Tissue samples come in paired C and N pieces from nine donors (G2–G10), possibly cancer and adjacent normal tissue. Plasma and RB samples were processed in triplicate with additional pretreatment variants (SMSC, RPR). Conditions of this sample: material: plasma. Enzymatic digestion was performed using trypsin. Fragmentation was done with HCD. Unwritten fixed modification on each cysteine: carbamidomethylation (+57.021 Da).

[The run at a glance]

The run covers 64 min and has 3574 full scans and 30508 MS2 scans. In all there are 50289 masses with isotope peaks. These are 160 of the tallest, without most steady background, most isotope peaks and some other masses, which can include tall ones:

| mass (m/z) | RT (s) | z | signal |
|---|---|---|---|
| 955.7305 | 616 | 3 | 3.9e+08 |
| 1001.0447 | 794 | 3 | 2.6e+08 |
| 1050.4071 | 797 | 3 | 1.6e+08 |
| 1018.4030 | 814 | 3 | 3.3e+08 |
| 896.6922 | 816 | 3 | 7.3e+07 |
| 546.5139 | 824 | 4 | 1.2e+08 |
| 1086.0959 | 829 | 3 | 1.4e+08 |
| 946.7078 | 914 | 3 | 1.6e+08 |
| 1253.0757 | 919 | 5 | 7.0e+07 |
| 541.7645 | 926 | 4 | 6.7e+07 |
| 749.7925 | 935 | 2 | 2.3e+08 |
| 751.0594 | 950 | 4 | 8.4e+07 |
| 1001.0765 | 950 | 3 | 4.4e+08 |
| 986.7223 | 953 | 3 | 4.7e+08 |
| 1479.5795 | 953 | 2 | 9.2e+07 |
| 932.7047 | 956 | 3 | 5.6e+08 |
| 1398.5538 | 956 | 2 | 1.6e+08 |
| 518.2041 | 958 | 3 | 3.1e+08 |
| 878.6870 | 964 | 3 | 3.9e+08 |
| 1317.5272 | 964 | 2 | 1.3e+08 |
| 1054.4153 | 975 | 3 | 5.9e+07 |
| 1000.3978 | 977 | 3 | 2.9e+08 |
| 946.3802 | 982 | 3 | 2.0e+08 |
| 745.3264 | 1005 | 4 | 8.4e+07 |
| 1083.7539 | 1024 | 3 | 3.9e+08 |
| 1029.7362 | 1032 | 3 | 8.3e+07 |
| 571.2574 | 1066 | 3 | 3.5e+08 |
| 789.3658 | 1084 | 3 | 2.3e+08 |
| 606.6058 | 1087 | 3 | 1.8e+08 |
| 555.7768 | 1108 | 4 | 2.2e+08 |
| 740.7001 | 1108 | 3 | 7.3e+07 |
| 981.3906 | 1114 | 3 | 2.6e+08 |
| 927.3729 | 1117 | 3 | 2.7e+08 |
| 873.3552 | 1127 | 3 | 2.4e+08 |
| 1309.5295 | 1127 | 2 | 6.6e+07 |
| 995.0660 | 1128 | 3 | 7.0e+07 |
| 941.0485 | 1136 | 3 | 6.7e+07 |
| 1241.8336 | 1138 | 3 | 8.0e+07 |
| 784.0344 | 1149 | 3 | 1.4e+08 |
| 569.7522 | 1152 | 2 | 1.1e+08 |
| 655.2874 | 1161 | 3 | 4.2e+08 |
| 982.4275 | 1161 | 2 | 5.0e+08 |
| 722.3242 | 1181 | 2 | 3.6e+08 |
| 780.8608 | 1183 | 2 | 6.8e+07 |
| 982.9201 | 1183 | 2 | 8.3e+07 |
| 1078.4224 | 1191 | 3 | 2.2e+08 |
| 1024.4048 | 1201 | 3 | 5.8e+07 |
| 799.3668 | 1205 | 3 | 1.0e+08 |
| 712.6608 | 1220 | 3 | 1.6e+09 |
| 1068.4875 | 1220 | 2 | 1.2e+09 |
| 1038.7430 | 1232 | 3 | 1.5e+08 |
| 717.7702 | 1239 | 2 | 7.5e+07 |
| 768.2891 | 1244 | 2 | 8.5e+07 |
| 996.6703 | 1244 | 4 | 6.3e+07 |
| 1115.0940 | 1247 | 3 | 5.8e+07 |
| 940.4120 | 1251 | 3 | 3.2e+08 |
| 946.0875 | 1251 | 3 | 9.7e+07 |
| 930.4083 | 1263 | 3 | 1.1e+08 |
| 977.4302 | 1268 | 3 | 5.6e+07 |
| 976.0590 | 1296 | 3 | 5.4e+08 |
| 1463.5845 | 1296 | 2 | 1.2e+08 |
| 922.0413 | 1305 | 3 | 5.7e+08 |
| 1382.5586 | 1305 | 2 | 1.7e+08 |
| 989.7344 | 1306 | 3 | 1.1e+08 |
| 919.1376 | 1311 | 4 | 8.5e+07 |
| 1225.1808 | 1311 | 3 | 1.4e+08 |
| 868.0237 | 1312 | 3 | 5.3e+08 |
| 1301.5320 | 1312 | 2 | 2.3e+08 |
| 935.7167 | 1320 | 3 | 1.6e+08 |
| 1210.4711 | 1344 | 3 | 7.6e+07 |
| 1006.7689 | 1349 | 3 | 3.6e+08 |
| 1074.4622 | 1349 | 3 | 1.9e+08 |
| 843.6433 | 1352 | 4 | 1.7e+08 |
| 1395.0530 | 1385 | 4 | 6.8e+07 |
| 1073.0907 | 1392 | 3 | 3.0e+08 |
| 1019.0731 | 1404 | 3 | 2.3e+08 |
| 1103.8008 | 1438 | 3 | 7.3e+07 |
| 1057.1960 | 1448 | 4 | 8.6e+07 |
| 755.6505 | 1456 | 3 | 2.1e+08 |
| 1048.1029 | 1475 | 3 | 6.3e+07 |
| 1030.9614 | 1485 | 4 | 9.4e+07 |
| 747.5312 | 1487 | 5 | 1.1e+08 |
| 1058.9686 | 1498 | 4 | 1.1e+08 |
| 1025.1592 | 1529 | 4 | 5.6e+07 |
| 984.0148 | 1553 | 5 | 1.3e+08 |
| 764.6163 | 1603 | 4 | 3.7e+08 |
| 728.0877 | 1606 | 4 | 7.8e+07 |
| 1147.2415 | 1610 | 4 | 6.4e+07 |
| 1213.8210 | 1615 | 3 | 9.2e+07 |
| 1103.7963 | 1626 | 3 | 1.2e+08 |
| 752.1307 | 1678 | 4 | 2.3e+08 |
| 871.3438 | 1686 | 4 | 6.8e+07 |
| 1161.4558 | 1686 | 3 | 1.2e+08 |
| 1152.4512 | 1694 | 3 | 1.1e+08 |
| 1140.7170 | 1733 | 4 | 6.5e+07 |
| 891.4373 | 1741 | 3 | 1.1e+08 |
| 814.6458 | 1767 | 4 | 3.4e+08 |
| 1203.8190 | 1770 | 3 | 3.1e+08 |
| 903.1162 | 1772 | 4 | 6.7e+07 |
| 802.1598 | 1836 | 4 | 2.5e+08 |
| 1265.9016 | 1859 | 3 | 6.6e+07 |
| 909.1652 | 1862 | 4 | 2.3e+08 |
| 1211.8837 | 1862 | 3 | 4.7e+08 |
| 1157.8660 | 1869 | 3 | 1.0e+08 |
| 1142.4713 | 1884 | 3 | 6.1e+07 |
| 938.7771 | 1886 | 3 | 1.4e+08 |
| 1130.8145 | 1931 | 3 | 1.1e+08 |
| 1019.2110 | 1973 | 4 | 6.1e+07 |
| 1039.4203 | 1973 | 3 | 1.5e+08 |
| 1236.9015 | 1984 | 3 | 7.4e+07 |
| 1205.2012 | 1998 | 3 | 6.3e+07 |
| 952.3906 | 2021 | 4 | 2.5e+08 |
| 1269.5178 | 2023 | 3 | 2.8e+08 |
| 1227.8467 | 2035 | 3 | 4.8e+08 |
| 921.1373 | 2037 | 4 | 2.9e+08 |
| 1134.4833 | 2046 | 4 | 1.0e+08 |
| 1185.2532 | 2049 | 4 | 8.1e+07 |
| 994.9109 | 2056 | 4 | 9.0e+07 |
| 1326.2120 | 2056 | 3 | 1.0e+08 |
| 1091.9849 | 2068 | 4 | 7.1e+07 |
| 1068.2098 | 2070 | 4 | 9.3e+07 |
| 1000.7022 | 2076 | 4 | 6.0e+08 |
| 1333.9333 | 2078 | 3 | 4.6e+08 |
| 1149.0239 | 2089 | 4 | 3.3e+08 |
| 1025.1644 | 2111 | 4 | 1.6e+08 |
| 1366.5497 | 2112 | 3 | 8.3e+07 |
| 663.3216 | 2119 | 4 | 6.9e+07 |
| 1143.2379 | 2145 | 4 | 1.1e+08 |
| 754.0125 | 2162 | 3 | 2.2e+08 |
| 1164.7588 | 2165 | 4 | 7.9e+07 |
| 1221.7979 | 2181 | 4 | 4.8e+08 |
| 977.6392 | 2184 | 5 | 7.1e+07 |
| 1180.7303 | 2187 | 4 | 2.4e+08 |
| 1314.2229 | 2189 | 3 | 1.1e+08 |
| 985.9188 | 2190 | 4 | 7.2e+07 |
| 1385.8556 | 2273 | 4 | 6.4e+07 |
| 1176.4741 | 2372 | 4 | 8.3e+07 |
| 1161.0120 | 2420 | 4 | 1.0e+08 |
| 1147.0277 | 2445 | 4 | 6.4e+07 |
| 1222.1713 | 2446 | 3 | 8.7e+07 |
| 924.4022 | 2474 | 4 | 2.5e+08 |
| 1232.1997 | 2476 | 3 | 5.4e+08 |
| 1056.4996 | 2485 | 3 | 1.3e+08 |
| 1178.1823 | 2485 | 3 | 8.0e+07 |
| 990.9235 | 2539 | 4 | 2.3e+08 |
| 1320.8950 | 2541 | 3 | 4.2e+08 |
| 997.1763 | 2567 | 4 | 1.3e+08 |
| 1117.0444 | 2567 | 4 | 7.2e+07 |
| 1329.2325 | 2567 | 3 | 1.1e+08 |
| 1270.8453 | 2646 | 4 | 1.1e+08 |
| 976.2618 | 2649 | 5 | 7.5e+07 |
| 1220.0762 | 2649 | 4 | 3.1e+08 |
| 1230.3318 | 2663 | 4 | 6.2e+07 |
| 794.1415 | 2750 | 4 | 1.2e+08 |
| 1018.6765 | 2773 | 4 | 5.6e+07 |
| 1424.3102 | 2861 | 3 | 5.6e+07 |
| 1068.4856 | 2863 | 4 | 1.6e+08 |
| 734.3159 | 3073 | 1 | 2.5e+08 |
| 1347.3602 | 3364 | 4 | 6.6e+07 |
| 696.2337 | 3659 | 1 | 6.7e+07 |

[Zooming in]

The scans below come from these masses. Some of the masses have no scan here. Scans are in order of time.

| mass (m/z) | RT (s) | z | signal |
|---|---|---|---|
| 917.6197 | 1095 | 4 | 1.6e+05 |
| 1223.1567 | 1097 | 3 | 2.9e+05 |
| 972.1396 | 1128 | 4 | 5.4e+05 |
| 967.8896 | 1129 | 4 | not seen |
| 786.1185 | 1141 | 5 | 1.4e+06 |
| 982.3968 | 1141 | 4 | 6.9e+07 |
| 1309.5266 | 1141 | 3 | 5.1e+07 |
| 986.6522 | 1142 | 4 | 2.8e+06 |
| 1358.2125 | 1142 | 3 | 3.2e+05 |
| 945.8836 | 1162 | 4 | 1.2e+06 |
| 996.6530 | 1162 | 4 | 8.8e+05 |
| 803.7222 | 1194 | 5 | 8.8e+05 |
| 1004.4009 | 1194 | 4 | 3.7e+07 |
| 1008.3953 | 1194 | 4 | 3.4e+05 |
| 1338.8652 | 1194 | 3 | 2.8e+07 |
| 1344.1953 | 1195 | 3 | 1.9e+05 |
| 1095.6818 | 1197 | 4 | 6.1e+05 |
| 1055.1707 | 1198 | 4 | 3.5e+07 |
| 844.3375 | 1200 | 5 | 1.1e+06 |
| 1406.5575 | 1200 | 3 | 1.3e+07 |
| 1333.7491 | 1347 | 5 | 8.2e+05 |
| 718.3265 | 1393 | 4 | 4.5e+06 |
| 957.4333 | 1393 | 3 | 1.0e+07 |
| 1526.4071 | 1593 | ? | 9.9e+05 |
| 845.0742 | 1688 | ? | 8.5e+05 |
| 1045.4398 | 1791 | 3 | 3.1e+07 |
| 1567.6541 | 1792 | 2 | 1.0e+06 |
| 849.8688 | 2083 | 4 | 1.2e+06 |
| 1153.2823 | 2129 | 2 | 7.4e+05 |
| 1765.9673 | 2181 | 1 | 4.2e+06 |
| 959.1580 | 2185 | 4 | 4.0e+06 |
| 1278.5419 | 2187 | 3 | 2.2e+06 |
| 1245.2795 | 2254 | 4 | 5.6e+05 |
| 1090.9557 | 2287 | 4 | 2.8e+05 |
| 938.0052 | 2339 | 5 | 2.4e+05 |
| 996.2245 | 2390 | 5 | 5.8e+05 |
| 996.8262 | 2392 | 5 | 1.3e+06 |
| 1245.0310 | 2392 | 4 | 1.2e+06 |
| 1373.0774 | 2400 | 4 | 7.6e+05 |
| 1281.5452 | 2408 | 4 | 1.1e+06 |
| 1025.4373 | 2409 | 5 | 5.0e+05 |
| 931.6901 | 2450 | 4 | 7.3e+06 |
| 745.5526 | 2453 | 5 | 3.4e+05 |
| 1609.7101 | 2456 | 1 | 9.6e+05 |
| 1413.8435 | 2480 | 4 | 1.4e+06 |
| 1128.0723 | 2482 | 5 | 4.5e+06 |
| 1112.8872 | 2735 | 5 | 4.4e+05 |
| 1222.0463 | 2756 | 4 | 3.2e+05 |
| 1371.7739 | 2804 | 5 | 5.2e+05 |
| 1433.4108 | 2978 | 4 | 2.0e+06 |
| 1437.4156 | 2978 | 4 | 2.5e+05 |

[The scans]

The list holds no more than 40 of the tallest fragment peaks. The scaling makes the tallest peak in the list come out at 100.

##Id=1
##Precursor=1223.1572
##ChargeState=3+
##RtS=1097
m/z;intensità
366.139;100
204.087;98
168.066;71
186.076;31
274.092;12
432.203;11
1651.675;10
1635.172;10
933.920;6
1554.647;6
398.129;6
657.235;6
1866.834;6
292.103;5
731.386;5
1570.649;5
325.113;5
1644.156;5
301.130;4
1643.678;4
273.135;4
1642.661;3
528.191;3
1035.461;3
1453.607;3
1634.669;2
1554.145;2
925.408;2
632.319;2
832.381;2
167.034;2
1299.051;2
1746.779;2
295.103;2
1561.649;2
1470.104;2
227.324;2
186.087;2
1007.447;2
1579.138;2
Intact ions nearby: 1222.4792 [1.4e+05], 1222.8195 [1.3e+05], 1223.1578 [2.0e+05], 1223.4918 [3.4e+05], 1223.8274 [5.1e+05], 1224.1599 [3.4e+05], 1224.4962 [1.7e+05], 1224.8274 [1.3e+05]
Possible peptides: {"HYTN[Glycan:HexNAc3Hex5NeuAc2]SSQDVTVPCR isolated at M+2": "90%"}
Ions assigned: ox HexNAc-2H2O 168.066, ox HexNAc-H2O 186.076, ox HexNAc 204.087, a2+ 273.135, ox NeuAc-H2O 274.092, ox NeuAc 292.103, b2+ 301.130, ox HexHexNAc 366.139, y3+ 432.203, ox Hex2HexNAc 528.191, y5+ 632.319, ox HexHexNAcNeuAc 657.235, y6+ 731.386, Y0++ 832.381, Y1++ 933.920, Y2++ 1035.461, Y1+ 1866.834

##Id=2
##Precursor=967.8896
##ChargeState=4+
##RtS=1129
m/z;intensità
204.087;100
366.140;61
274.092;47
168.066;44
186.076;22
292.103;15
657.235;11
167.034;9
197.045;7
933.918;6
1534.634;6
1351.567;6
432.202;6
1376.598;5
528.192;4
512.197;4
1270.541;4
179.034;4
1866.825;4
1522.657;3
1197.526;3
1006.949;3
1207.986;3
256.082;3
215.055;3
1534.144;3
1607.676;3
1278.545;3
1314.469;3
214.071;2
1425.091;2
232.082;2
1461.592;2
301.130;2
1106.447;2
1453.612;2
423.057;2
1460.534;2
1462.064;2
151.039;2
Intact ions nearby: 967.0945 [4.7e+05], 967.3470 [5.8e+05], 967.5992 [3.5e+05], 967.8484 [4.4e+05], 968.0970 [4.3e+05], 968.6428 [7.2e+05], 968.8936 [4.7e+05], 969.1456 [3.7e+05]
Possible peptides: no reliable match

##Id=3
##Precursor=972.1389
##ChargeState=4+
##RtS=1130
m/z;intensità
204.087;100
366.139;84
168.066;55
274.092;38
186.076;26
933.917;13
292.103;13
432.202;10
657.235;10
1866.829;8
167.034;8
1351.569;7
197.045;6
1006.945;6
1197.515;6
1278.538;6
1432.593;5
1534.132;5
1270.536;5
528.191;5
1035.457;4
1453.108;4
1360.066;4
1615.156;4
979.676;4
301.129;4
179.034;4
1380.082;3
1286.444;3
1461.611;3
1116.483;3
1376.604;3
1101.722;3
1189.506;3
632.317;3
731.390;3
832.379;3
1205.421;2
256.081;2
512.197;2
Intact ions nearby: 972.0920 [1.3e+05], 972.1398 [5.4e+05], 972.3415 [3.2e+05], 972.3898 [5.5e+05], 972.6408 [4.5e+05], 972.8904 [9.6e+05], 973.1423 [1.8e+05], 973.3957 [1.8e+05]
Possible peptides: {"HYTN[Glycan:HexNAc4Hex6Fuc1NeuAc1]SSQDVTVPCR": "90%"}
Ions assigned: ox HexNAc-2H2O 168.066, ox HexNAc-H2O 186.076, ox HexNAc 204.087, ox NeuAc-H2O 274.092, ox NeuAc 292.103, b2+ 301.129, ox HexHexNAc 366.139, y3+ 432.202, ox HexHexNAcFuc 512.197, ox Hex2HexNAc 528.191, y5+ 632.317, ox HexHexNAcNeuAc 657.235, y6+ 731.390, Y0++ 832.379, Y1++ 933.917, Y1+Fuc++ 1006.945, Y2++ 1035.457, Y3++ 1116.483, Y4++ 1197.515, Y5++ 1278.538, Y1+ 1866.829

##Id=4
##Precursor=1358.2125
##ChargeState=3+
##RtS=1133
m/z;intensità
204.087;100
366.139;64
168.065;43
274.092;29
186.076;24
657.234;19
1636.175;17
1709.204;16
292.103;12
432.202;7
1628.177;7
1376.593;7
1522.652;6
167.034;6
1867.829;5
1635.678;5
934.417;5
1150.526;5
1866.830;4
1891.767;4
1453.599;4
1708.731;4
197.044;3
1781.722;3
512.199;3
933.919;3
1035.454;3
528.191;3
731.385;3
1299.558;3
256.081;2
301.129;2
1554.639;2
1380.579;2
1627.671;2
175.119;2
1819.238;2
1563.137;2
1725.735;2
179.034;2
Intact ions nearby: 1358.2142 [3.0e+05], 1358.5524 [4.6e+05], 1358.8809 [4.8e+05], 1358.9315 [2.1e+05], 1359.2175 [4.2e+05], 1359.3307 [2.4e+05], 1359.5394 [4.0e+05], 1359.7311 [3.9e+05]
Possible peptides: {"HYTNSSQDVTVPCR carrying about 2409 Da of N-glycan of unsettled composition": "90%"}
Ions assigned: ox HexNAc-2H2O 168.065, y1+ 175.119, ox HexNAc-H2O 186.076, ox HexNAc 204.087, ox NeuAc-H2O 274.092, ox NeuAc 292.103, b2+ 301.129, ox HexHexNAc 366.139, y3+ 432.202, ox HexHexNAcFuc 512.199, ox Hex2HexNAc 528.191, ox HexHexNAcNeuAc 657.234, y6+ 731.385, Y1++ 933.919, Y1++ M+1 934.417, Y2++ 1035.454, Y1+ 1866.830, Y1+ M+1 1867.829

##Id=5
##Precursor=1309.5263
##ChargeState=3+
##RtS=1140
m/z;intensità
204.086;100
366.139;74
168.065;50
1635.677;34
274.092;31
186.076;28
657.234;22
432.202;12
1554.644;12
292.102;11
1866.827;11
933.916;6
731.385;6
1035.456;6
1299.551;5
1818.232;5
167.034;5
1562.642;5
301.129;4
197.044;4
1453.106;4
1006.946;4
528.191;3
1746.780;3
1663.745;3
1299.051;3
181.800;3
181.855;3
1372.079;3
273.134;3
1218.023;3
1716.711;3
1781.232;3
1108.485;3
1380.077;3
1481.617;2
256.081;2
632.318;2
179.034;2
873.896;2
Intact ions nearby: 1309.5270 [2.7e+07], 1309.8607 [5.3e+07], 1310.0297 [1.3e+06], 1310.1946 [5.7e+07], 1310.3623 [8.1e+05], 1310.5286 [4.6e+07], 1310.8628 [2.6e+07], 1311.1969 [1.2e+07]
Possible peptides: {"HYTN[Glycan:HexNAc5Hex5Fuc1NeuAc1]SSQDVTVPCR": "90%"}
Ions assigned: ox HexNAc-2H2O 168.065, ox HexNAc-H2O 186.076, ox HexNAc 204.086, a2+ 273.134, ox NeuAc-H2O 274.092, ox NeuAc 292.102, b2+ 301.129, ox HexHexNAc 366.139, y3+ 432.202, ox Hex2HexNAc 528.191, y5+ 632.318, ox HexHexNAcNeuAc 657.234, y6+ 731.385, Y1++ 933.916, Y1+Fuc++ 1006.946, Y2++ 1035.456, Y2+Fuc++ 1108.485, Y0+ 1663.745, Y1+ 1866.827

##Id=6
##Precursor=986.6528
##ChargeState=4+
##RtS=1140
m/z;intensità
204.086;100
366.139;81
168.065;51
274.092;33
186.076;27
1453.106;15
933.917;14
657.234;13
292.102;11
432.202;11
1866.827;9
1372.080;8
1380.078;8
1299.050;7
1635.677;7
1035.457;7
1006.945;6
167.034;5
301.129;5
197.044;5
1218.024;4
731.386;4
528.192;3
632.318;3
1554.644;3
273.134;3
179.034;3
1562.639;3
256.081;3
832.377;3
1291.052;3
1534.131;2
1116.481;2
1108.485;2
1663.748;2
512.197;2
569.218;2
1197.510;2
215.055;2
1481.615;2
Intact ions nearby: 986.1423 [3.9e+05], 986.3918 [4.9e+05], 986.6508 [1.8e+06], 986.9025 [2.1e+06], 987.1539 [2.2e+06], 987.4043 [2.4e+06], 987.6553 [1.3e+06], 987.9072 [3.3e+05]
Possible peptides: {"HYTNSSQDVTVPCR with an N-glycan of about 2280 Da, composition not settled": "90%"}
Ions assigned: ox HexNAc-2H2O 168.065, ox HexNAc-H2O 186.076, ox HexNAc 204.086, a2+ 273.134, b2+ 301.129, ox HexHexNAc 366.139, y3+ 432.202, ox HexHexNAcFuc 512.197, ox Hex2HexNAc 528.192, y5+ 632.318, y6+ 731.386, Y0++ 832.377, Y1++ 933.917, Y1+Fuc++ 1006.945, Y2++ 1035.457, Y2+Fuc++ 1108.485, b10-NH3+ 1116.481, Y4++ 1197.510, Y0+ 1663.748, Y1+ 1866.827

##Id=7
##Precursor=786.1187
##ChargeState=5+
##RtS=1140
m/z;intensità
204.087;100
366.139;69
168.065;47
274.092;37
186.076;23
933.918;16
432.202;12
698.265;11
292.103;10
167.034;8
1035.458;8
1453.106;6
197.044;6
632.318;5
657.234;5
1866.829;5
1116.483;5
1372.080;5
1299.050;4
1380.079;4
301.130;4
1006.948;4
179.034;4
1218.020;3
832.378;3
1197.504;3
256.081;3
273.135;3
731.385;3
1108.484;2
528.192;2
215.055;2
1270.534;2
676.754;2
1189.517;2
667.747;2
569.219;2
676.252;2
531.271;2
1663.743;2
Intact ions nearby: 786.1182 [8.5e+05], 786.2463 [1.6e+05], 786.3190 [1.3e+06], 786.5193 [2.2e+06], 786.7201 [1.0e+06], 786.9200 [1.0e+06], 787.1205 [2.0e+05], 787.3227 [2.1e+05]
Possible peptides: {"HYTN[Glycan:HexNAc5Hex5Fuc1NeuAc1]SSQDVTVPCR": "90%"}
Ions assigned: ox HexNAc-2H2O 168.065, ox HexNAc-H2O 186.076, ox HexNAc 204.087, a2+ 273.135, ox NeuAc-H2O 274.092, ox NeuAc 292.103, b2+ 301.130, ox HexHexNAc 366.139, y3+ 432.202, ox Hex2HexNAc 528.192, y4+ 531.271, y5+ 632.318, ox HexHexNAcNeuAc 657.234, y6+ 731.385, Y0++ 832.378, Y1++ 933.918, Y1+Fuc++ 1006.948, Y2++ 1035.458, Y2+Fuc++ 1108.484, Y3++ 1116.483, Y4++ 1197.504, Y0+ 1663.743, Y1+ 1866.829

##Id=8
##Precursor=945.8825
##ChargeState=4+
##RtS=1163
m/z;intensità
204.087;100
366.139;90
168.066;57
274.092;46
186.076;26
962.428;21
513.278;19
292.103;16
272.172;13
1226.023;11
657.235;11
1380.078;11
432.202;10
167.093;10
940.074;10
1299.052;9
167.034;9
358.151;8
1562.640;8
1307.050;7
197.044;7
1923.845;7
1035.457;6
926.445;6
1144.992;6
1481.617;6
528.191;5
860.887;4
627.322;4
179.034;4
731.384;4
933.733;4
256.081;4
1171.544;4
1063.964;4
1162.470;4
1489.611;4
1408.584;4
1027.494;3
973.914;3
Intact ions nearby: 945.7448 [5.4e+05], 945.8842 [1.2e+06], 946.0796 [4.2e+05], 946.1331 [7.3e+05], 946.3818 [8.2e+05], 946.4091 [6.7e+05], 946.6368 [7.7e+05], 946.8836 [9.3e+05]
Possible peptides: not identified

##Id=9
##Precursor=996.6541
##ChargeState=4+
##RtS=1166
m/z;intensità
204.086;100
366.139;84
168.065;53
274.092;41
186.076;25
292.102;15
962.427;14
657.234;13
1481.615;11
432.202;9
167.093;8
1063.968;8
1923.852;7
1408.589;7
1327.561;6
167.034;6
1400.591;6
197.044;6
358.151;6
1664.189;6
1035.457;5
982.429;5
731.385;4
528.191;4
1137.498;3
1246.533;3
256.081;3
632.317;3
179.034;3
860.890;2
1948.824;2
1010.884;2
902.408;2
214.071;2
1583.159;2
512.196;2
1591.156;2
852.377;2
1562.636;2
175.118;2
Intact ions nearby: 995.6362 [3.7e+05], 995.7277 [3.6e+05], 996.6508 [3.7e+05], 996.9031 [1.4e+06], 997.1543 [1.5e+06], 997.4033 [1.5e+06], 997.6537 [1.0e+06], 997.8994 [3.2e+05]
Possible peptides: none found

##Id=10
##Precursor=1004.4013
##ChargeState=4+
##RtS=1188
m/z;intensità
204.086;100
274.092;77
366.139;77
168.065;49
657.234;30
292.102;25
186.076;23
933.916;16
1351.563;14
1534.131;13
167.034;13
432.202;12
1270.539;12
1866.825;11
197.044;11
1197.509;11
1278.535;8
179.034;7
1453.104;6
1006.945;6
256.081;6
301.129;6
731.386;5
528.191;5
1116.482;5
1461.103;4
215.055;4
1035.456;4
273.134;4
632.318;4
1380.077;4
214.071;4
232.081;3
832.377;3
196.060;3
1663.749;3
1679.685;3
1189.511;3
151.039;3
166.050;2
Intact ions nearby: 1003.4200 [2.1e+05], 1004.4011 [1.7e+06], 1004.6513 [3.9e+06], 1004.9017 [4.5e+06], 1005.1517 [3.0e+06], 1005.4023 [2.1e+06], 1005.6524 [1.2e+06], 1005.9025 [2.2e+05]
Possible peptides: {"HYTN[Glycan:HexNAc4Hex5Fuc1NeuAc2]SSQDVTVPCR": "90%"}
Ions assigned: ox HexNAc-2H2O 168.065, ox HexNAc-H2O 186.076, ox HexNAc 204.086, a2+ 273.134, ox NeuAc-H2O 274.092, ox NeuAc 292.102, b2+ 301.129, ox HexHexNAc 366.139, y3+ 432.202, ox Hex2HexNAc 528.191, y5+ 632.318, ox HexHexNAcNeuAc 657.234, y6+ 731.386, Y0++ 832.377, Y1++ 933.916, Y1+Fuc++ 1006.945, Y2++ 1035.456, b10-NH3+ 1116.482, Y4++ 1197.509, Y5++ 1278.535, Y0+ 1663.749, Y1+ 1866.825

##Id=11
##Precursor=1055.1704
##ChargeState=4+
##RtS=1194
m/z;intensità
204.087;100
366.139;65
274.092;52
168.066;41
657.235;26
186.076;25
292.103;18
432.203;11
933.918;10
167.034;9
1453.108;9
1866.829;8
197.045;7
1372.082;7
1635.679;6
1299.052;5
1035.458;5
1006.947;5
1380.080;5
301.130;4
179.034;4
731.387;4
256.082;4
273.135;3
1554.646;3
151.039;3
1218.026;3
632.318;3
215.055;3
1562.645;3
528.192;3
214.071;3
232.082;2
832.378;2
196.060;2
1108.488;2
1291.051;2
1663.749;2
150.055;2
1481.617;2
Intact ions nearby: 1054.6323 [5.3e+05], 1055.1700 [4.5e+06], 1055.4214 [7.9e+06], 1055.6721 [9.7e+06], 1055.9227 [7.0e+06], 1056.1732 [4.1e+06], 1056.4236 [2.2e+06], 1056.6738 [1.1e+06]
Possible peptides: {"HYTN[Glycan:HexNAc5Hex5Fuc1NeuAc2]SSQDVTVPCR": "90%"}
Ions assigned: ox HexNAc-2H2O 168.066, ox HexNAc-H2O 186.076, ox HexNAc 204.087, a2+ 273.135, ox NeuAc-H2O 274.092, ox NeuAc 292.103, b2+ 301.130, ox HexHexNAc 366.139, y3+ 432.203, ox Hex2HexNAc 528.192, y5+ 632.318, ox HexHexNAcNeuAc 657.235, y6+ 731.387, Y0++ 832.378, Y1++ 933.918, Y1+Fuc++ 1006.947, Y2++ 1035.458, Y2+Fuc++ 1108.488, Y0+ 1663.749, Y1+ 1866.829

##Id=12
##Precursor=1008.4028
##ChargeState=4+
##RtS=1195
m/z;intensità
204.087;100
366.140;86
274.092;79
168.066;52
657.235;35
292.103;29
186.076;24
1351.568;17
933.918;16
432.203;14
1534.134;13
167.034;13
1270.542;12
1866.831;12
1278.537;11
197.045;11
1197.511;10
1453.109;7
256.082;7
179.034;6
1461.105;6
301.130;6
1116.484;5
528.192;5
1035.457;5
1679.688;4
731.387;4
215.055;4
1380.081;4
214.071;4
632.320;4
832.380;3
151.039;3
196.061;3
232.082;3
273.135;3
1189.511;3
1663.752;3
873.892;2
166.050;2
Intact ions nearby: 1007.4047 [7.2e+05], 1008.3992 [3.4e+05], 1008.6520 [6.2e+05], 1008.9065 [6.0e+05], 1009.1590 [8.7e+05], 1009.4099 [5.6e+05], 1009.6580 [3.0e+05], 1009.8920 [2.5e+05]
Possible peptides: {"HYTNSSQDVTVPCR plus an N-glycan near 2367 Da; its composition is open": "90%"}
Ions assigned: ox HexNAc-2H2O 168.066, ox HexNAc-H2O 186.076, ox HexNAc 204.087, a2+ 273.135, ox NeuAc-H2O 274.092, ox NeuAc 292.103, b2+ 301.130, ox HexHexNAc 366.140, y3+ 432.203, ox Hex2HexNAc 528.192, y5+ 632.320, ox HexHexNAcNeuAc 657.235, y6+ 731.387, Y0++ 832.380, Y1++ 933.918, Y2++ 1035.457, Y3++ 1116.484, Y4++ 1197.511, Y5++ 1278.537, Y0+ 1663.752, Y1+ 1866.831

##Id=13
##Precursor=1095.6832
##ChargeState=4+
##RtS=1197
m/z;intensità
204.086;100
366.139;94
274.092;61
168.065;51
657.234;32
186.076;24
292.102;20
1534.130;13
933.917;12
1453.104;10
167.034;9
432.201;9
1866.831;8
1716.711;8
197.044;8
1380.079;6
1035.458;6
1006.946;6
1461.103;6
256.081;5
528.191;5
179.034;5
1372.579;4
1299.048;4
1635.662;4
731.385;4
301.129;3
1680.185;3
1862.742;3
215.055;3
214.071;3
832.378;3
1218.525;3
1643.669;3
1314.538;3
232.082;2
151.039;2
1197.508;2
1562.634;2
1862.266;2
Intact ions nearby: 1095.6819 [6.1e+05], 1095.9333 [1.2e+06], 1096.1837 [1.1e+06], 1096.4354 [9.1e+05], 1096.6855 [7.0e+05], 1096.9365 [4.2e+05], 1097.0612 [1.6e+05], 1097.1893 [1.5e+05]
Possible peptides: {"HYTN[Glycan:HexNAc5Hex6Fuc1NeuAc2]SSQDVTVPCR": "90%"}
Ions assigned: ox HexNAc-2H2O 168.065, ox HexNAc-H2O 186.076, ox HexNAc 204.086, ox NeuAc-H2O 274.092, ox NeuAc 292.102, b2+ 301.129, ox HexHexNAc 366.139, y3+ 432.201, ox Hex2HexNAc 528.191, ox HexHexNAcNeuAc 657.234, y6+ 731.385, Y0++ 832.378, Y1++ 933.917, Y1+Fuc++ 1006.946, Y2++ 1035.458, Y4++ 1197.508, Y1+ 1866.831

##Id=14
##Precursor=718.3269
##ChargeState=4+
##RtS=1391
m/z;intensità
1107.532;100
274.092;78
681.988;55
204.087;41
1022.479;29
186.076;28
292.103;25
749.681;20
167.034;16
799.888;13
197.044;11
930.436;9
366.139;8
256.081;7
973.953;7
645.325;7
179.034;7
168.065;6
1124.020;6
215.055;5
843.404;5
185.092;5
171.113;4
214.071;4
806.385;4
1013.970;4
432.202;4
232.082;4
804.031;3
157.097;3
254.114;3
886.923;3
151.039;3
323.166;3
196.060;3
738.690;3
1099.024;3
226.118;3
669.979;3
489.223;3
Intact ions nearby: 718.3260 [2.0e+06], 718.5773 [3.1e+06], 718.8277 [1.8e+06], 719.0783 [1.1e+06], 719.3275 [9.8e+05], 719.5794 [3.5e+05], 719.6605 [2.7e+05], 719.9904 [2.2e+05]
Possible peptides: {"AVPSSSSPQAQALTEDGRPCR plus O-linked sugar of composition HexNAc1Hex1NeuAc1 (+656.228 Da), site not determined": "90%"}
Ions assigned: internal-PS-CO 157.097, ox HexNAc-2H2O 168.065, b2+ 171.113, internal-PS 185.092, ox HexNAc-H2O 186.076, ox HexNAc 204.087, internal-PQ 226.118, ox NeuAc-H2O 274.092, ox NeuAc 292.103, y5++ 323.166, ox HexHexNAc 366.139, y3+ 432.202, y5+ 645.325, y19+++ 681.988, Y0+++ 738.690, y14++ 799.888, Y1+++ 806.385, y15++ 843.404, y16++ 886.923, y17++ 930.436, y18++ 973.953, y19-NH3++ 1013.970, y19++ 1022.479, Y0++ 1107.532

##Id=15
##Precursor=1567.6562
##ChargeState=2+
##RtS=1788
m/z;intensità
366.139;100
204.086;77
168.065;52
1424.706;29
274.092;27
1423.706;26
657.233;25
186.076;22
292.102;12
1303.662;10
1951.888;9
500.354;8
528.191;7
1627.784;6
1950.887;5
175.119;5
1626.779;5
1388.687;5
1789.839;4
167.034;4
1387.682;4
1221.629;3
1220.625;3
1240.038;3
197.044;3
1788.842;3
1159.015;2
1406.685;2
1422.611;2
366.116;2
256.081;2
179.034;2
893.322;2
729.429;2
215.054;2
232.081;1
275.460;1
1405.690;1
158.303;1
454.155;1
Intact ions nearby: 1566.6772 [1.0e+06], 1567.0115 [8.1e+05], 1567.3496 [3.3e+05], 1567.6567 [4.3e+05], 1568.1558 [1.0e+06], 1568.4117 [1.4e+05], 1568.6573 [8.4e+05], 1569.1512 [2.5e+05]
Possible peptides: {"N[Glycan:HexNAc4Hex5NeuAc1]FTENDLLVR": "90%"}
Ions assigned: ox HexNAc-2H2O 168.065, y1+ 175.119, ox HexNAc-H2O 186.076, ox HexNAc 204.086, ox NeuAc-H2O 274.092, ox NeuAc 292.102, ox HexHexNAc 366.139, y4+ 500.354, ox Hex2HexNAc 528.191, ox HexHexNAcNeuAc 657.233, y6+ 729.429, Y0+ 1220.625, Y0+ M+1 1221.629, Y1+ 1423.706, Y1+ M+1 1424.706, Y2+ 1626.779, Y2+ M+1 1627.784, Y3+ 1788.842, Y3+ M+1 1789.839, Y4+ 1950.887, Y4+ M+1 1951.888

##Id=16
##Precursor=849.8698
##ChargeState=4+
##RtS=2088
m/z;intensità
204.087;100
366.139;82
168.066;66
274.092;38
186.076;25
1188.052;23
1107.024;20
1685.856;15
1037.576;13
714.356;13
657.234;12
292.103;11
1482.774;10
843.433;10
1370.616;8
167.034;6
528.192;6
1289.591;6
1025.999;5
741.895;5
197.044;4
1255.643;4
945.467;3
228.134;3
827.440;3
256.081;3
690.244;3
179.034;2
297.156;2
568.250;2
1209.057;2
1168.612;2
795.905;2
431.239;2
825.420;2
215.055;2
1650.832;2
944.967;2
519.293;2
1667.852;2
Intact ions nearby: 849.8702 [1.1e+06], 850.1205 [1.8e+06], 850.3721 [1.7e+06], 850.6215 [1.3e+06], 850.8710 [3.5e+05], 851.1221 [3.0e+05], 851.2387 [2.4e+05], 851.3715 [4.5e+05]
Possible peptides: {"N[Glycan:HexNAc4Hex5NeuAc1]LSMPLLPADFHK": "90%"}
Ions assigned: ox HexNAc-2H2O 168.066, ox HexNAc-H2O 186.076, ox HexNAc 204.087, b2+ 228.134, ox NeuAc-H2O 274.092, ox NeuAc 292.103, b3-H2O+ 297.156, ox HexHexNAc 366.139, y3+ 431.239, y9++ 519.293, ox Hex2HexNAc 528.192, internal-PADFH 568.250, ox HexHexNAcNeuAc 657.234, y6+ 714.356, Y0++ 741.895, y7+ 827.440, Y1++ 843.433, Y2++ 944.967, Y2++ M+1 945.467, Y3++ 1025.999, y9+ 1037.576, Y4++ 1107.024, y10+ 1168.612, Y5++ 1188.052, y11+ 1255.643, Y0+ 1482.774, Y1+ 1685.856

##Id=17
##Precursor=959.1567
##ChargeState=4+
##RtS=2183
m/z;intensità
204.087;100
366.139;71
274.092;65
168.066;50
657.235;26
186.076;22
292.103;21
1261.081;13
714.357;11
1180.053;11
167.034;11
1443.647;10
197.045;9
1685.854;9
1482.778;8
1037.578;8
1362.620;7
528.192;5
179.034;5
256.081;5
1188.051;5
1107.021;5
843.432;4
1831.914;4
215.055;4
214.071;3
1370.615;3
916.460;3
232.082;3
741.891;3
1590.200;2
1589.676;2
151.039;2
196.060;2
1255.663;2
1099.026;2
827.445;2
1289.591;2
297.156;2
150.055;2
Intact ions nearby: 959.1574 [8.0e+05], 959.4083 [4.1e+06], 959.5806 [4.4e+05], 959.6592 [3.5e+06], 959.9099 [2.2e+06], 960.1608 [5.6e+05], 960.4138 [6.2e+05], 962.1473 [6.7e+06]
Possible peptides: {"N[Glycan:HexNAc4Hex5Fuc1NeuAc2]LSMPLLPADFHK": "90%"}
Ions assigned: ox HexNAc-2H2O 168.066, ox HexNAc-H2O 186.076, ox HexNAc 204.087, ox NeuAc-H2O 274.092, ox NeuAc 292.103, b3-H2O+ 297.156, ox HexHexNAc 366.139, ox Hex2HexNAc 528.192, ox HexHexNAcNeuAc 657.235, y6+ 714.357, Y0++ 741.891, y7+ 827.445, Y1++ 843.432, Y1+Fuc++ 916.460, y9+ 1037.578, Y4++ 1107.021, Y5++ 1188.051, y11+ 1255.663, Y0+ 1482.778, Y1+ 1685.854, Y1+Fuc+ 1831.914

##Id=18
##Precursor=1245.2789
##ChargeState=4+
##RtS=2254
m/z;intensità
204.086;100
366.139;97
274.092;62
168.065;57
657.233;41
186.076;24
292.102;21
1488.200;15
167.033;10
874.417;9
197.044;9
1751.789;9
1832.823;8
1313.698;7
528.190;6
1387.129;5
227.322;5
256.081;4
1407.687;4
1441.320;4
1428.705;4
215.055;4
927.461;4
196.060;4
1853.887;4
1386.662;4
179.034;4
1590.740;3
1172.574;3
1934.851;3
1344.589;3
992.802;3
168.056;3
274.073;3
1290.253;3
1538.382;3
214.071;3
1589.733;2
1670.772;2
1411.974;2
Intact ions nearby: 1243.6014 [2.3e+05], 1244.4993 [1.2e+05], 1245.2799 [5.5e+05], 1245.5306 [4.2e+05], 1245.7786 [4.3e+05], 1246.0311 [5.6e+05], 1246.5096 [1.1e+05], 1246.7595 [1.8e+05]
Possible peptides: none found

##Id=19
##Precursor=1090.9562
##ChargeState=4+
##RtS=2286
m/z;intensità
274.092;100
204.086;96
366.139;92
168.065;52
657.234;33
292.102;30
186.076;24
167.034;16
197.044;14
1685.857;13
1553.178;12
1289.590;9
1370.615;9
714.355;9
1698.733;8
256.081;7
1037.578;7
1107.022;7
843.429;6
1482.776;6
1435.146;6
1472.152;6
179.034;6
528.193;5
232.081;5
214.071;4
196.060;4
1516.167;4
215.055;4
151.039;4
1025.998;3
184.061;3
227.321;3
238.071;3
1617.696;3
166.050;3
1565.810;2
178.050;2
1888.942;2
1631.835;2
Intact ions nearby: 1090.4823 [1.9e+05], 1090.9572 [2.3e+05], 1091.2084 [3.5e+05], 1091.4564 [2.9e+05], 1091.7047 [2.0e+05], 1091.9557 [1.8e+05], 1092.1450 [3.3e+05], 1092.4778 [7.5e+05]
Possible peptides: no peptide assigned

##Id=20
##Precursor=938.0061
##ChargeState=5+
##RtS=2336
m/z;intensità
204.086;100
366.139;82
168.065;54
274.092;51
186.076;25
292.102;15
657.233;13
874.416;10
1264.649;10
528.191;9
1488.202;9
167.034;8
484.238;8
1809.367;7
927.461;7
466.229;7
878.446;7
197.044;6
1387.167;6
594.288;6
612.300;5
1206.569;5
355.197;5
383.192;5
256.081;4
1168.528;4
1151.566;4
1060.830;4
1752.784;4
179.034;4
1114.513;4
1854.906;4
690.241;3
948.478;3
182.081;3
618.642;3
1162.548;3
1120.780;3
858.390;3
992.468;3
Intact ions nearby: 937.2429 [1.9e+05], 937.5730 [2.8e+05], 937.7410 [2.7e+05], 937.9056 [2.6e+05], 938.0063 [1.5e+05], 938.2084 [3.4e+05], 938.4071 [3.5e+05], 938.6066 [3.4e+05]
Possible peptides: unidentified

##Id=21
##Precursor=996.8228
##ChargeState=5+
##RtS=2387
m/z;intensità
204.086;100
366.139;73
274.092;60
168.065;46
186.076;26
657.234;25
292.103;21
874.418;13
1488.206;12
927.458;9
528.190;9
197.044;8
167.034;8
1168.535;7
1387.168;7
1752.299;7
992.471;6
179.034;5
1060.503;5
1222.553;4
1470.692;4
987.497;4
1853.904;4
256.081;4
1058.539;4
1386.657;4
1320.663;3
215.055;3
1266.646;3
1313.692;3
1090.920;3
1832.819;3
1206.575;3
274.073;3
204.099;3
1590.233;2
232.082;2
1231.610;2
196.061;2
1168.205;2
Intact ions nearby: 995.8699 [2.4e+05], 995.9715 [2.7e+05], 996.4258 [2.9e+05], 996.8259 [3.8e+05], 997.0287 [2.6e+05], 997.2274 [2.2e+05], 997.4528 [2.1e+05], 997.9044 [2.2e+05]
Possible peptides: not identified

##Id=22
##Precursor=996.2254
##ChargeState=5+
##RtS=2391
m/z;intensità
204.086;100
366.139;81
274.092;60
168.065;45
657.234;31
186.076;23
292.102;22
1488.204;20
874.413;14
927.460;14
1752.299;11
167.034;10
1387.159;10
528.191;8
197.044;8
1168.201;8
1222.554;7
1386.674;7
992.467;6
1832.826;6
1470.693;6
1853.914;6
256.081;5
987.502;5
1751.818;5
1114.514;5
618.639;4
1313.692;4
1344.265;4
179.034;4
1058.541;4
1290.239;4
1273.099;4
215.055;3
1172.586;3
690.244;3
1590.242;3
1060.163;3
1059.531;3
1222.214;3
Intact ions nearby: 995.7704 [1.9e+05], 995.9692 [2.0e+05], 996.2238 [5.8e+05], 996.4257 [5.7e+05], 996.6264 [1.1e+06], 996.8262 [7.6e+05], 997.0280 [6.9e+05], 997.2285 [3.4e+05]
Possible peptides: {"N[Glycan:HexNAc4Hex5NeuAc2]ISDGFDGIPDNVDAALALPAHSYSGR": "90%"}
Ions assigned: ox HexNAc-2H2O 168.065, ox HexNAc-H2O 186.076, ox HexNAc 204.086, ox NeuAc-H2O 274.092, ox NeuAc 292.102, ox HexHexNAc 366.139, ox Hex2HexNAc 528.191, y18+++ 618.639, ox HexHexNAcNeuAc 657.234, y8+ 874.413, y18++ 927.460, y9+ 987.502, Y1+++ 992.467, y10+ 1058.541, Y2+++ 1060.163, Y4+++ 1168.201, Y5+++ 1222.214, Y5+++ M+1 1222.554, y25++ 1273.099, y13+ 1313.692, Y0++ 1386.674, Y1++ 1488.204, Y4++ 1751.818, Y5++ 1832.826, y18+ 1853.914

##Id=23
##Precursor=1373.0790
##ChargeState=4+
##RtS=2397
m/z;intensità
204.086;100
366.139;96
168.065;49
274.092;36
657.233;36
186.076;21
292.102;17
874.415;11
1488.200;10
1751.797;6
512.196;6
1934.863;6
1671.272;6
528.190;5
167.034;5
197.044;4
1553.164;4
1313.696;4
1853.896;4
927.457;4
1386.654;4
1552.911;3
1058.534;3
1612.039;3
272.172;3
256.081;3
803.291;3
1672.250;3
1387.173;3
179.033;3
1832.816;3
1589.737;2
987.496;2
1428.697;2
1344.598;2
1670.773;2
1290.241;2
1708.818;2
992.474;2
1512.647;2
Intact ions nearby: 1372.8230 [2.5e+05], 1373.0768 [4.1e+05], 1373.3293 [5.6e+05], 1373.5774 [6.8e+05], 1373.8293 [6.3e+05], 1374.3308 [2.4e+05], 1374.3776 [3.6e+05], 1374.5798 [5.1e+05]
Possible peptides: {"N[Glycan:HexNAc5Hex6Fuc1NeuAc2]ISDGFDGIPDNVDAALALPAHSYSGR isolated at M+1": "90%"}
Ions assigned: ox HexNAc-2H2O 168.065, ox HexNAc-H2O 186.076, ox HexNAc 204.086, ox NeuAc-H2O 274.092, ox NeuAc 292.102, ox HexHexNAc 366.139, ox HexHexNAcFuc 512.196, ox Hex2HexNAc 528.190, ox HexHexNAcNeuAc 657.233, y8+ 874.415, y18++ 927.457, y9+ 987.496, Y1+++ 992.474, y10+ 1058.534, y13+ 1313.696, b13+ 1344.598, Y0++ 1386.654, y14+ 1428.697, Y1++ 1488.200, b15-H2O+ 1512.647, Y2++ 1589.737, Y3++ 1670.773, Y3++ M+1 1671.272, Y4++ 1751.797, Y5++ 1832.816, y18+ 1853.896

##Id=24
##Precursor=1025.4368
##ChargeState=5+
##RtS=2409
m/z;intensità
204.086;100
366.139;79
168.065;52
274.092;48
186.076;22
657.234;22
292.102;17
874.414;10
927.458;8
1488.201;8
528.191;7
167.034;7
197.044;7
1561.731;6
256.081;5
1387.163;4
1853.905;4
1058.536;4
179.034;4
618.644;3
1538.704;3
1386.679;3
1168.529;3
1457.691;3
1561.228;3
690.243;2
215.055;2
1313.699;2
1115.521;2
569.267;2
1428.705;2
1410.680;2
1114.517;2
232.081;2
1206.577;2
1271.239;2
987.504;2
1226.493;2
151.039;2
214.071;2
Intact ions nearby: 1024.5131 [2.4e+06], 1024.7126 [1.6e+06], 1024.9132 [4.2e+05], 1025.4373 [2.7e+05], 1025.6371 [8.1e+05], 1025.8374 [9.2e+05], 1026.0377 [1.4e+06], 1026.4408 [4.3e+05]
Possible peptides: {"N[Glycan:HexNAc4Hex5Fuc1NeuAc2]ISDGFDGIPDNVDAALALPAHSYSGR": "90%"}
Ions assigned: ox HexNAc-2H2O 168.065, ox HexNAc-H2O 186.076, ox HexNAc 204.086, ox NeuAc-H2O 274.092, ox NeuAc 292.102, ox HexHexNAc 366.139, ox Hex2HexNAc 528.191, y5+ 569.267, y18+++ 618.644, ox HexHexNAcNeuAc 657.234, y8+ 874.414, y18++ 927.458, y9+ 987.504, y10+ 1058.536, y13+ 1313.699, Y0++ 1386.679, y14+ 1428.705, Y1++ 1488.201, Y1+Fuc++ 1561.228, Y1+Fuc++ M+1 1561.731, y18+ 1853.905

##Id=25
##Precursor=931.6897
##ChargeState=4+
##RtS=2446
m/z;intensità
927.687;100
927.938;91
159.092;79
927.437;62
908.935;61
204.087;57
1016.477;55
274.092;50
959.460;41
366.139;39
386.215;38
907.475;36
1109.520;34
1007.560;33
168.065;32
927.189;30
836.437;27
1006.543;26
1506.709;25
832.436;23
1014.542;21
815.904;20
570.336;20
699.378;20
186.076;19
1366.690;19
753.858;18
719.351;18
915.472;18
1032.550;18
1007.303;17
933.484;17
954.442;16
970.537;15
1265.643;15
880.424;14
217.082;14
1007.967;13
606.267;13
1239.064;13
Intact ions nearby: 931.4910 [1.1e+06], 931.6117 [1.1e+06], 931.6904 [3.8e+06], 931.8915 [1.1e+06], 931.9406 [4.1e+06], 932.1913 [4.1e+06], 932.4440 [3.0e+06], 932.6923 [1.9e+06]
Possible peptides: {"YFAHSILTVSEEEWNTGETYTCVVAHEALPNR": "99%"}
Ions assigned: immonium W 159.092, internal-SE 217.082, y3+ 386.215, y5+ 570.336, b5+ 606.267, y6+ 699.378, b6+ 719.351, b13++ 753.858, y14++ 815.904, b7+ 832.436, y7+ 836.437, y15++ 880.424, y8+ 907.475, y16++ 908.935, b8-H2O+ 915.472, parent-H2O++++ 927.189, parent-NH3++++ 927.437, parent-NH3++++ M+1 927.687, parent-NH3++++ M+2 927.938, b8+ 933.484, b16++ 954.442, y17++ 959.460, y9+ 1006.543, y18-NH3++ 1007.967, b9-H2O+ 1014.542, y18++ 1016.477, b9+ 1032.550, y19++ 1109.520, y11+ 1265.643, y12+ 1366.690, b13+ 1506.709

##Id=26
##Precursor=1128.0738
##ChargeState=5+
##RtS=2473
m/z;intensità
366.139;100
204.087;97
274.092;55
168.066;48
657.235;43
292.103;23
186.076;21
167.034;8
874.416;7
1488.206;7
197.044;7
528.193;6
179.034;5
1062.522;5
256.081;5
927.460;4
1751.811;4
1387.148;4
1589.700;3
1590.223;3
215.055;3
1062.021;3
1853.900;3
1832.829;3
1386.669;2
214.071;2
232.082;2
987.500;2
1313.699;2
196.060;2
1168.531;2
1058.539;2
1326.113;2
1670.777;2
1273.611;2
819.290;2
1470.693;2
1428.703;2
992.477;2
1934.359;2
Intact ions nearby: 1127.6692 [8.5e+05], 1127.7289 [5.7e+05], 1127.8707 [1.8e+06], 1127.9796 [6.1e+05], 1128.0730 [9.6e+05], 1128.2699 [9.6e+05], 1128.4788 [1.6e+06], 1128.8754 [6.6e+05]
Possible peptides: {"NISDGFDGIPDNVDAALALPAHSYSGR with an N-glycan of about 2864 Da, composition not settled": "90%"}
Ions assigned: ox HexNAc-2H2O 168.066, ox HexNAc-H2O 186.076, ox HexNAc 204.087, ox HexHexNAc 366.139, ox Hex2HexNAc 528.193, y8+ 874.416, y18++ 927.460, y9+ 987.500, Y1+++ 992.477, y10+ 1058.539, y13+ 1313.699, Y0++ 1386.669, Y1++ 1488.206, Y3++ 1670.777, Y4++ 1751.811, Y5++ 1832.829, y18+ 1853.900

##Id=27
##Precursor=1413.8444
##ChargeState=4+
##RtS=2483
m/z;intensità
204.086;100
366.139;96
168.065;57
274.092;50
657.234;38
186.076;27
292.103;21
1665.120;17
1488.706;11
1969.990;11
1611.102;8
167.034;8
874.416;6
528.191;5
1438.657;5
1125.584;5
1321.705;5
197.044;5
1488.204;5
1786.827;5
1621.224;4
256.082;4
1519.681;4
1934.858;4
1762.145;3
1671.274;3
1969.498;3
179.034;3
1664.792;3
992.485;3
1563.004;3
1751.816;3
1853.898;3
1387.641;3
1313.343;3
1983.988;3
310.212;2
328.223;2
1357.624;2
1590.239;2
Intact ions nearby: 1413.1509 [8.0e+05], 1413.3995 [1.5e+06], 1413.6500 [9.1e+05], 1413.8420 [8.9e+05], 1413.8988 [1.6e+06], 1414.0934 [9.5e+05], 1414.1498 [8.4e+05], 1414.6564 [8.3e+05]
Possible peptides: none found

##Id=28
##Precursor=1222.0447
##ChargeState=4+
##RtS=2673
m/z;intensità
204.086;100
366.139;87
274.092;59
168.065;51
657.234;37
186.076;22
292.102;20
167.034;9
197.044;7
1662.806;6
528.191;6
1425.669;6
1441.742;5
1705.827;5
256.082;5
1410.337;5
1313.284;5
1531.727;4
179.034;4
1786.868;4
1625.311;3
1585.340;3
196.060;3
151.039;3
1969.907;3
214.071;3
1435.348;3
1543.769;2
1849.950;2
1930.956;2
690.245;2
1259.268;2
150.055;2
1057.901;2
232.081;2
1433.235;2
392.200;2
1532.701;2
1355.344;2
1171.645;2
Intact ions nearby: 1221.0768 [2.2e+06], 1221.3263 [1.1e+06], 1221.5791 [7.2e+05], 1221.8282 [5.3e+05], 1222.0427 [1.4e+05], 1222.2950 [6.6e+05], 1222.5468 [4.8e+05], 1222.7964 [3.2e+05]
Possible peptides: unidentified

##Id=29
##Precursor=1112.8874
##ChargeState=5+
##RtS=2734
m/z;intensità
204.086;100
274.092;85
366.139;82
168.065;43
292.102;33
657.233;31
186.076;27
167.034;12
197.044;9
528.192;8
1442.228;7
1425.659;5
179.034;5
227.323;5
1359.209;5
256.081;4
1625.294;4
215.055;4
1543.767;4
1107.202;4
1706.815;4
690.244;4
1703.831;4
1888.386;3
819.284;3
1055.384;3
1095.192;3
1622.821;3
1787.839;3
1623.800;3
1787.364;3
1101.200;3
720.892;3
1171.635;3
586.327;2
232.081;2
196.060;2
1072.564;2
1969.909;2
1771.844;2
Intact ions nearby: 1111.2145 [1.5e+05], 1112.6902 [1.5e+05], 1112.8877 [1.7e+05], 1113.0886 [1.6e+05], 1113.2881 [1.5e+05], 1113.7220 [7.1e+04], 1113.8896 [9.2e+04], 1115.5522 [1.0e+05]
Possible peptides: unknown

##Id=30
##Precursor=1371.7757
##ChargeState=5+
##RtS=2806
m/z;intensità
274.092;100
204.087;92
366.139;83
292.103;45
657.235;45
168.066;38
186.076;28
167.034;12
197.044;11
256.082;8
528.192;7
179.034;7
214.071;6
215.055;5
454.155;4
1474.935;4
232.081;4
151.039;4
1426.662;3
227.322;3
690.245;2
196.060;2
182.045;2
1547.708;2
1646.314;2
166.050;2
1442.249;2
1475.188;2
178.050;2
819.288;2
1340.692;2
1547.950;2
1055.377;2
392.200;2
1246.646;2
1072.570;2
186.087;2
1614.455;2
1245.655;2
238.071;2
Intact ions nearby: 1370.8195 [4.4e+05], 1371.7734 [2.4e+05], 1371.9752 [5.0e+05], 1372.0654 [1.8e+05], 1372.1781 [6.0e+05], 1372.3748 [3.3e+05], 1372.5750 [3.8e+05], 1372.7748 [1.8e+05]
Possible peptides: unidentified

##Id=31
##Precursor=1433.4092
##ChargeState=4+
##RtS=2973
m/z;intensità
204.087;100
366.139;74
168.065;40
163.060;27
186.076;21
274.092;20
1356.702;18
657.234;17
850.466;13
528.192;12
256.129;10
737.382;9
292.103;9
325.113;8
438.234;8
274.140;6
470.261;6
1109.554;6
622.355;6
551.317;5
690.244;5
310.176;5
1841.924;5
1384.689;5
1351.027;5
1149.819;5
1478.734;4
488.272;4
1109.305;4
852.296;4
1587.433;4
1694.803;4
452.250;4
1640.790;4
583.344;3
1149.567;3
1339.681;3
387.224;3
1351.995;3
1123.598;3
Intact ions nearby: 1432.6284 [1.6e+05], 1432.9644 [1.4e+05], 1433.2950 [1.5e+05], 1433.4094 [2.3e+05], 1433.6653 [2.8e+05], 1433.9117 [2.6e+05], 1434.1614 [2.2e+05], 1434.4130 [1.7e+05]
Possible peptides: {"SSVITLNTNAELFNQSDIVAHLLSSSSSVIDALQYK, glycosylated (about 1865 Da of glycan, composition uncertain), taking the precursor as the M+1 isotope peak": "90%"}
Ions assigned: ox HexNAc-2H2O 168.065, ox HexNAc-H2O 186.076, ox HexNAc 204.087, b3-H2O+ 256.129, b3+ 274.140, y2+ 310.176, ox HexHexNAc 366.139, b4+ 387.224, y3+ 438.234, b5-H2O+ 470.261, b5+ 488.272, ox Hex2HexNAc 528.192, y4+ 551.317, b6-H2O+ 583.344, y5+ 622.355, y6+ 737.382, y7+ 850.466, y10+ 1123.598, Y4++++ 1149.567, Y4++++ M+1 1149.819, Y1+++ 1356.702, y13+ 1384.689

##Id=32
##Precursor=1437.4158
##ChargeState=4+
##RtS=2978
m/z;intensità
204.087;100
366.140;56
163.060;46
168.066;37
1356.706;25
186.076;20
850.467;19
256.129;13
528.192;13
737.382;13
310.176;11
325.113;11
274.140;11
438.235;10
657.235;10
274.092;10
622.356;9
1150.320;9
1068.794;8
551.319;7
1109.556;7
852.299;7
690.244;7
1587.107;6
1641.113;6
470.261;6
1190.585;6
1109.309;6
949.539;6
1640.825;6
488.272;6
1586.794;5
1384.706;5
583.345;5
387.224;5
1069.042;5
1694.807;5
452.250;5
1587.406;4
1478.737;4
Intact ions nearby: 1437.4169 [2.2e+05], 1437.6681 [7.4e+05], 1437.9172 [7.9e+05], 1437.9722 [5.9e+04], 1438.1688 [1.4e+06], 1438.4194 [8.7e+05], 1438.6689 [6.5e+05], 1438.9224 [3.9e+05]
Possible peptides: unassigned

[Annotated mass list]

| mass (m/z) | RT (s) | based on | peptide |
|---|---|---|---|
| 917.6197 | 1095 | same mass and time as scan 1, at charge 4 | HYTN[Glycan:HexNAc3Hex5NeuAc2]SSQDVTVPCR isolated at M+2 |
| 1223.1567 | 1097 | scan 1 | HYTN[Glycan:HexNAc3Hex5NeuAc2]SSQDVTVPCR isolated at M+2 |
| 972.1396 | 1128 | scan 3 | HYTN[Glycan:HexNAc4Hex6Fuc1NeuAc1]SSQDVTVPCR |
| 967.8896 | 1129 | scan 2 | no label |
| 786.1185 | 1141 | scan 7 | HYTN[Glycan:HexNAc5Hex5Fuc1NeuAc1]SSQDVTVPCR |
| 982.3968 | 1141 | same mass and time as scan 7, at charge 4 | HYTN[Glycan:HexNAc5Hex5Fuc1NeuAc1]SSQDVTVPCR |
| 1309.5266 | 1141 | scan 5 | HYTN[Glycan:HexNAc5Hex5Fuc1NeuAc1]SSQDVTVPCR |
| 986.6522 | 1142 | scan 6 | HYTNSSQDVTVPCR plus an N-glycan near 2280 Da; its composition is open |
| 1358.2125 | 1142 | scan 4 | HYTNSSQDVTVPCR, glycosylated (about 2409 Da of glycan, composition uncertain) |
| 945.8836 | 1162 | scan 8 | no label |
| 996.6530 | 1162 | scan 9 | no label |
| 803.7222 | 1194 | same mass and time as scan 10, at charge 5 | HYTN[Glycan:HexNAc4Hex5Fuc1NeuAc2]SSQDVTVPCR |
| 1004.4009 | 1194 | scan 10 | HYTN[Glycan:HexNAc4Hex5Fuc1NeuAc2]SSQDVTVPCR |
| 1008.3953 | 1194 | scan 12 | HYTNSSQDVTVPCR with an N-glycan of about 2367 Da, composition not settled |
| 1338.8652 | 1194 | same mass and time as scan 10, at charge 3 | HYTN[Glycan:HexNAc4Hex5Fuc1NeuAc2]SSQDVTVPCR |
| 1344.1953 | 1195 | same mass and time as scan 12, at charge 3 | HYTNSSQDVTVPCR carrying about 2367 Da of N-glycan of unsettled composition |
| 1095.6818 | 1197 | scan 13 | HYTN[Glycan:HexNAc5Hex6Fuc1NeuAc2]SSQDVTVPCR |
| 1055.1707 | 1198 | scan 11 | HYTN[Glycan:HexNAc5Hex5Fuc1NeuAc2]SSQDVTVPCR |
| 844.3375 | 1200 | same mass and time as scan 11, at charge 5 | HYTN[Glycan:HexNAc5Hex5Fuc1NeuAc2]SSQDVTVPCR |
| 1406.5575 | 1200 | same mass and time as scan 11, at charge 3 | HYTN[Glycan:HexNAc5Hex5Fuc1NeuAc2]SSQDVTVPCR |
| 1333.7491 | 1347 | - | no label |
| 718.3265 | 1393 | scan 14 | AVPSSSSPQAQALTEDGRPCR with O-linked sugar of composition HexNAc1Hex1NeuAc1 (+656.228 Da); the site is not settled |
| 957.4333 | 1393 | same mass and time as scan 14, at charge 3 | AVPSSSSPQAQALTEDGRPCR, carrying O-linked sugar of composition HexNAc1Hex1NeuAc1 (+656.228 Da) at an undetermined site |
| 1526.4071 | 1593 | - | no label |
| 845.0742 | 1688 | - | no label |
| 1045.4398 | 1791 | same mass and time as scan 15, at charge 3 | N[Glycan:HexNAc4Hex5NeuAc1]FTENDLLVR |
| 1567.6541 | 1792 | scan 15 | N[Glycan:HexNAc4Hex5NeuAc1]FTENDLLVR |
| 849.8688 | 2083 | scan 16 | N[Glycan:HexNAc4Hex5NeuAc1]LSMPLLPADFHK |
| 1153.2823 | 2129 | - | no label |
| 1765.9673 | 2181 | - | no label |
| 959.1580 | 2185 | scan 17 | N[Glycan:HexNAc4Hex5Fuc1NeuAc2]LSMPLLPADFHK |
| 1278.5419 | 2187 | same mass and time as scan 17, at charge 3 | N[Glycan:HexNAc4Hex5Fuc1NeuAc2]LSMPLLPADFHK |
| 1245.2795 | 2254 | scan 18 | no label |
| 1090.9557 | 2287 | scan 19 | no label |
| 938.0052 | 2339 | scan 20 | no label |
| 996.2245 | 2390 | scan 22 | N[Glycan:HexNAc4Hex5NeuAc2]ISDGFDGIPDNVDAALALPAHSYSGR |
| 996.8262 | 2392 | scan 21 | no label |
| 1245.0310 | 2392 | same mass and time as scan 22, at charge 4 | N[Glycan:HexNAc4Hex5NeuAc2]ISDGFDGIPDNVDAALALPAHSYSGR |
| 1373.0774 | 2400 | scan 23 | N[Glycan:HexNAc5Hex6Fuc1NeuAc2]ISDGFDGIPDNVDAALALPAHSYSGR isolated at M+1 |
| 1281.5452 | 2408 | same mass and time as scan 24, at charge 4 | N[Glycan:HexNAc4Hex5Fuc1NeuAc2]ISDGFDGIPDNVDAALALPAHSYSGR |
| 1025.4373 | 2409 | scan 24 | N[Glycan:HexNAc4Hex5Fuc1NeuAc2]ISDGFDGIPDNVDAALALPAHSYSGR |
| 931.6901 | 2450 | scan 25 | YFAHSILTVSEEEWNTGETYTCVVAHEALPNR |
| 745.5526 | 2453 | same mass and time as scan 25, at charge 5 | YFAHSILTVSEEEWNTGETYTCVVAHEALPNR |
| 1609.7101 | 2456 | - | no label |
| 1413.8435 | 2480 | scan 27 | no label |
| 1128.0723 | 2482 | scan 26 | NISDGFDGIPDNVDAALALPAHSYSGR with an N-glycan of about 2864 Da, composition not settled |
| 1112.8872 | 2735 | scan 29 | no label |
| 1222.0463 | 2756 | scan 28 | no label |
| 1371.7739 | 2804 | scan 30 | no label |
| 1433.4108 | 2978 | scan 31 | SSVITLNTNAELFNQSDIVAHLLSSSSSVIDALQYK with an N-glycan of about 1865 Da, composition not settled, taking the precursor as the M+1 isotope peak |
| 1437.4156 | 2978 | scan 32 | no label |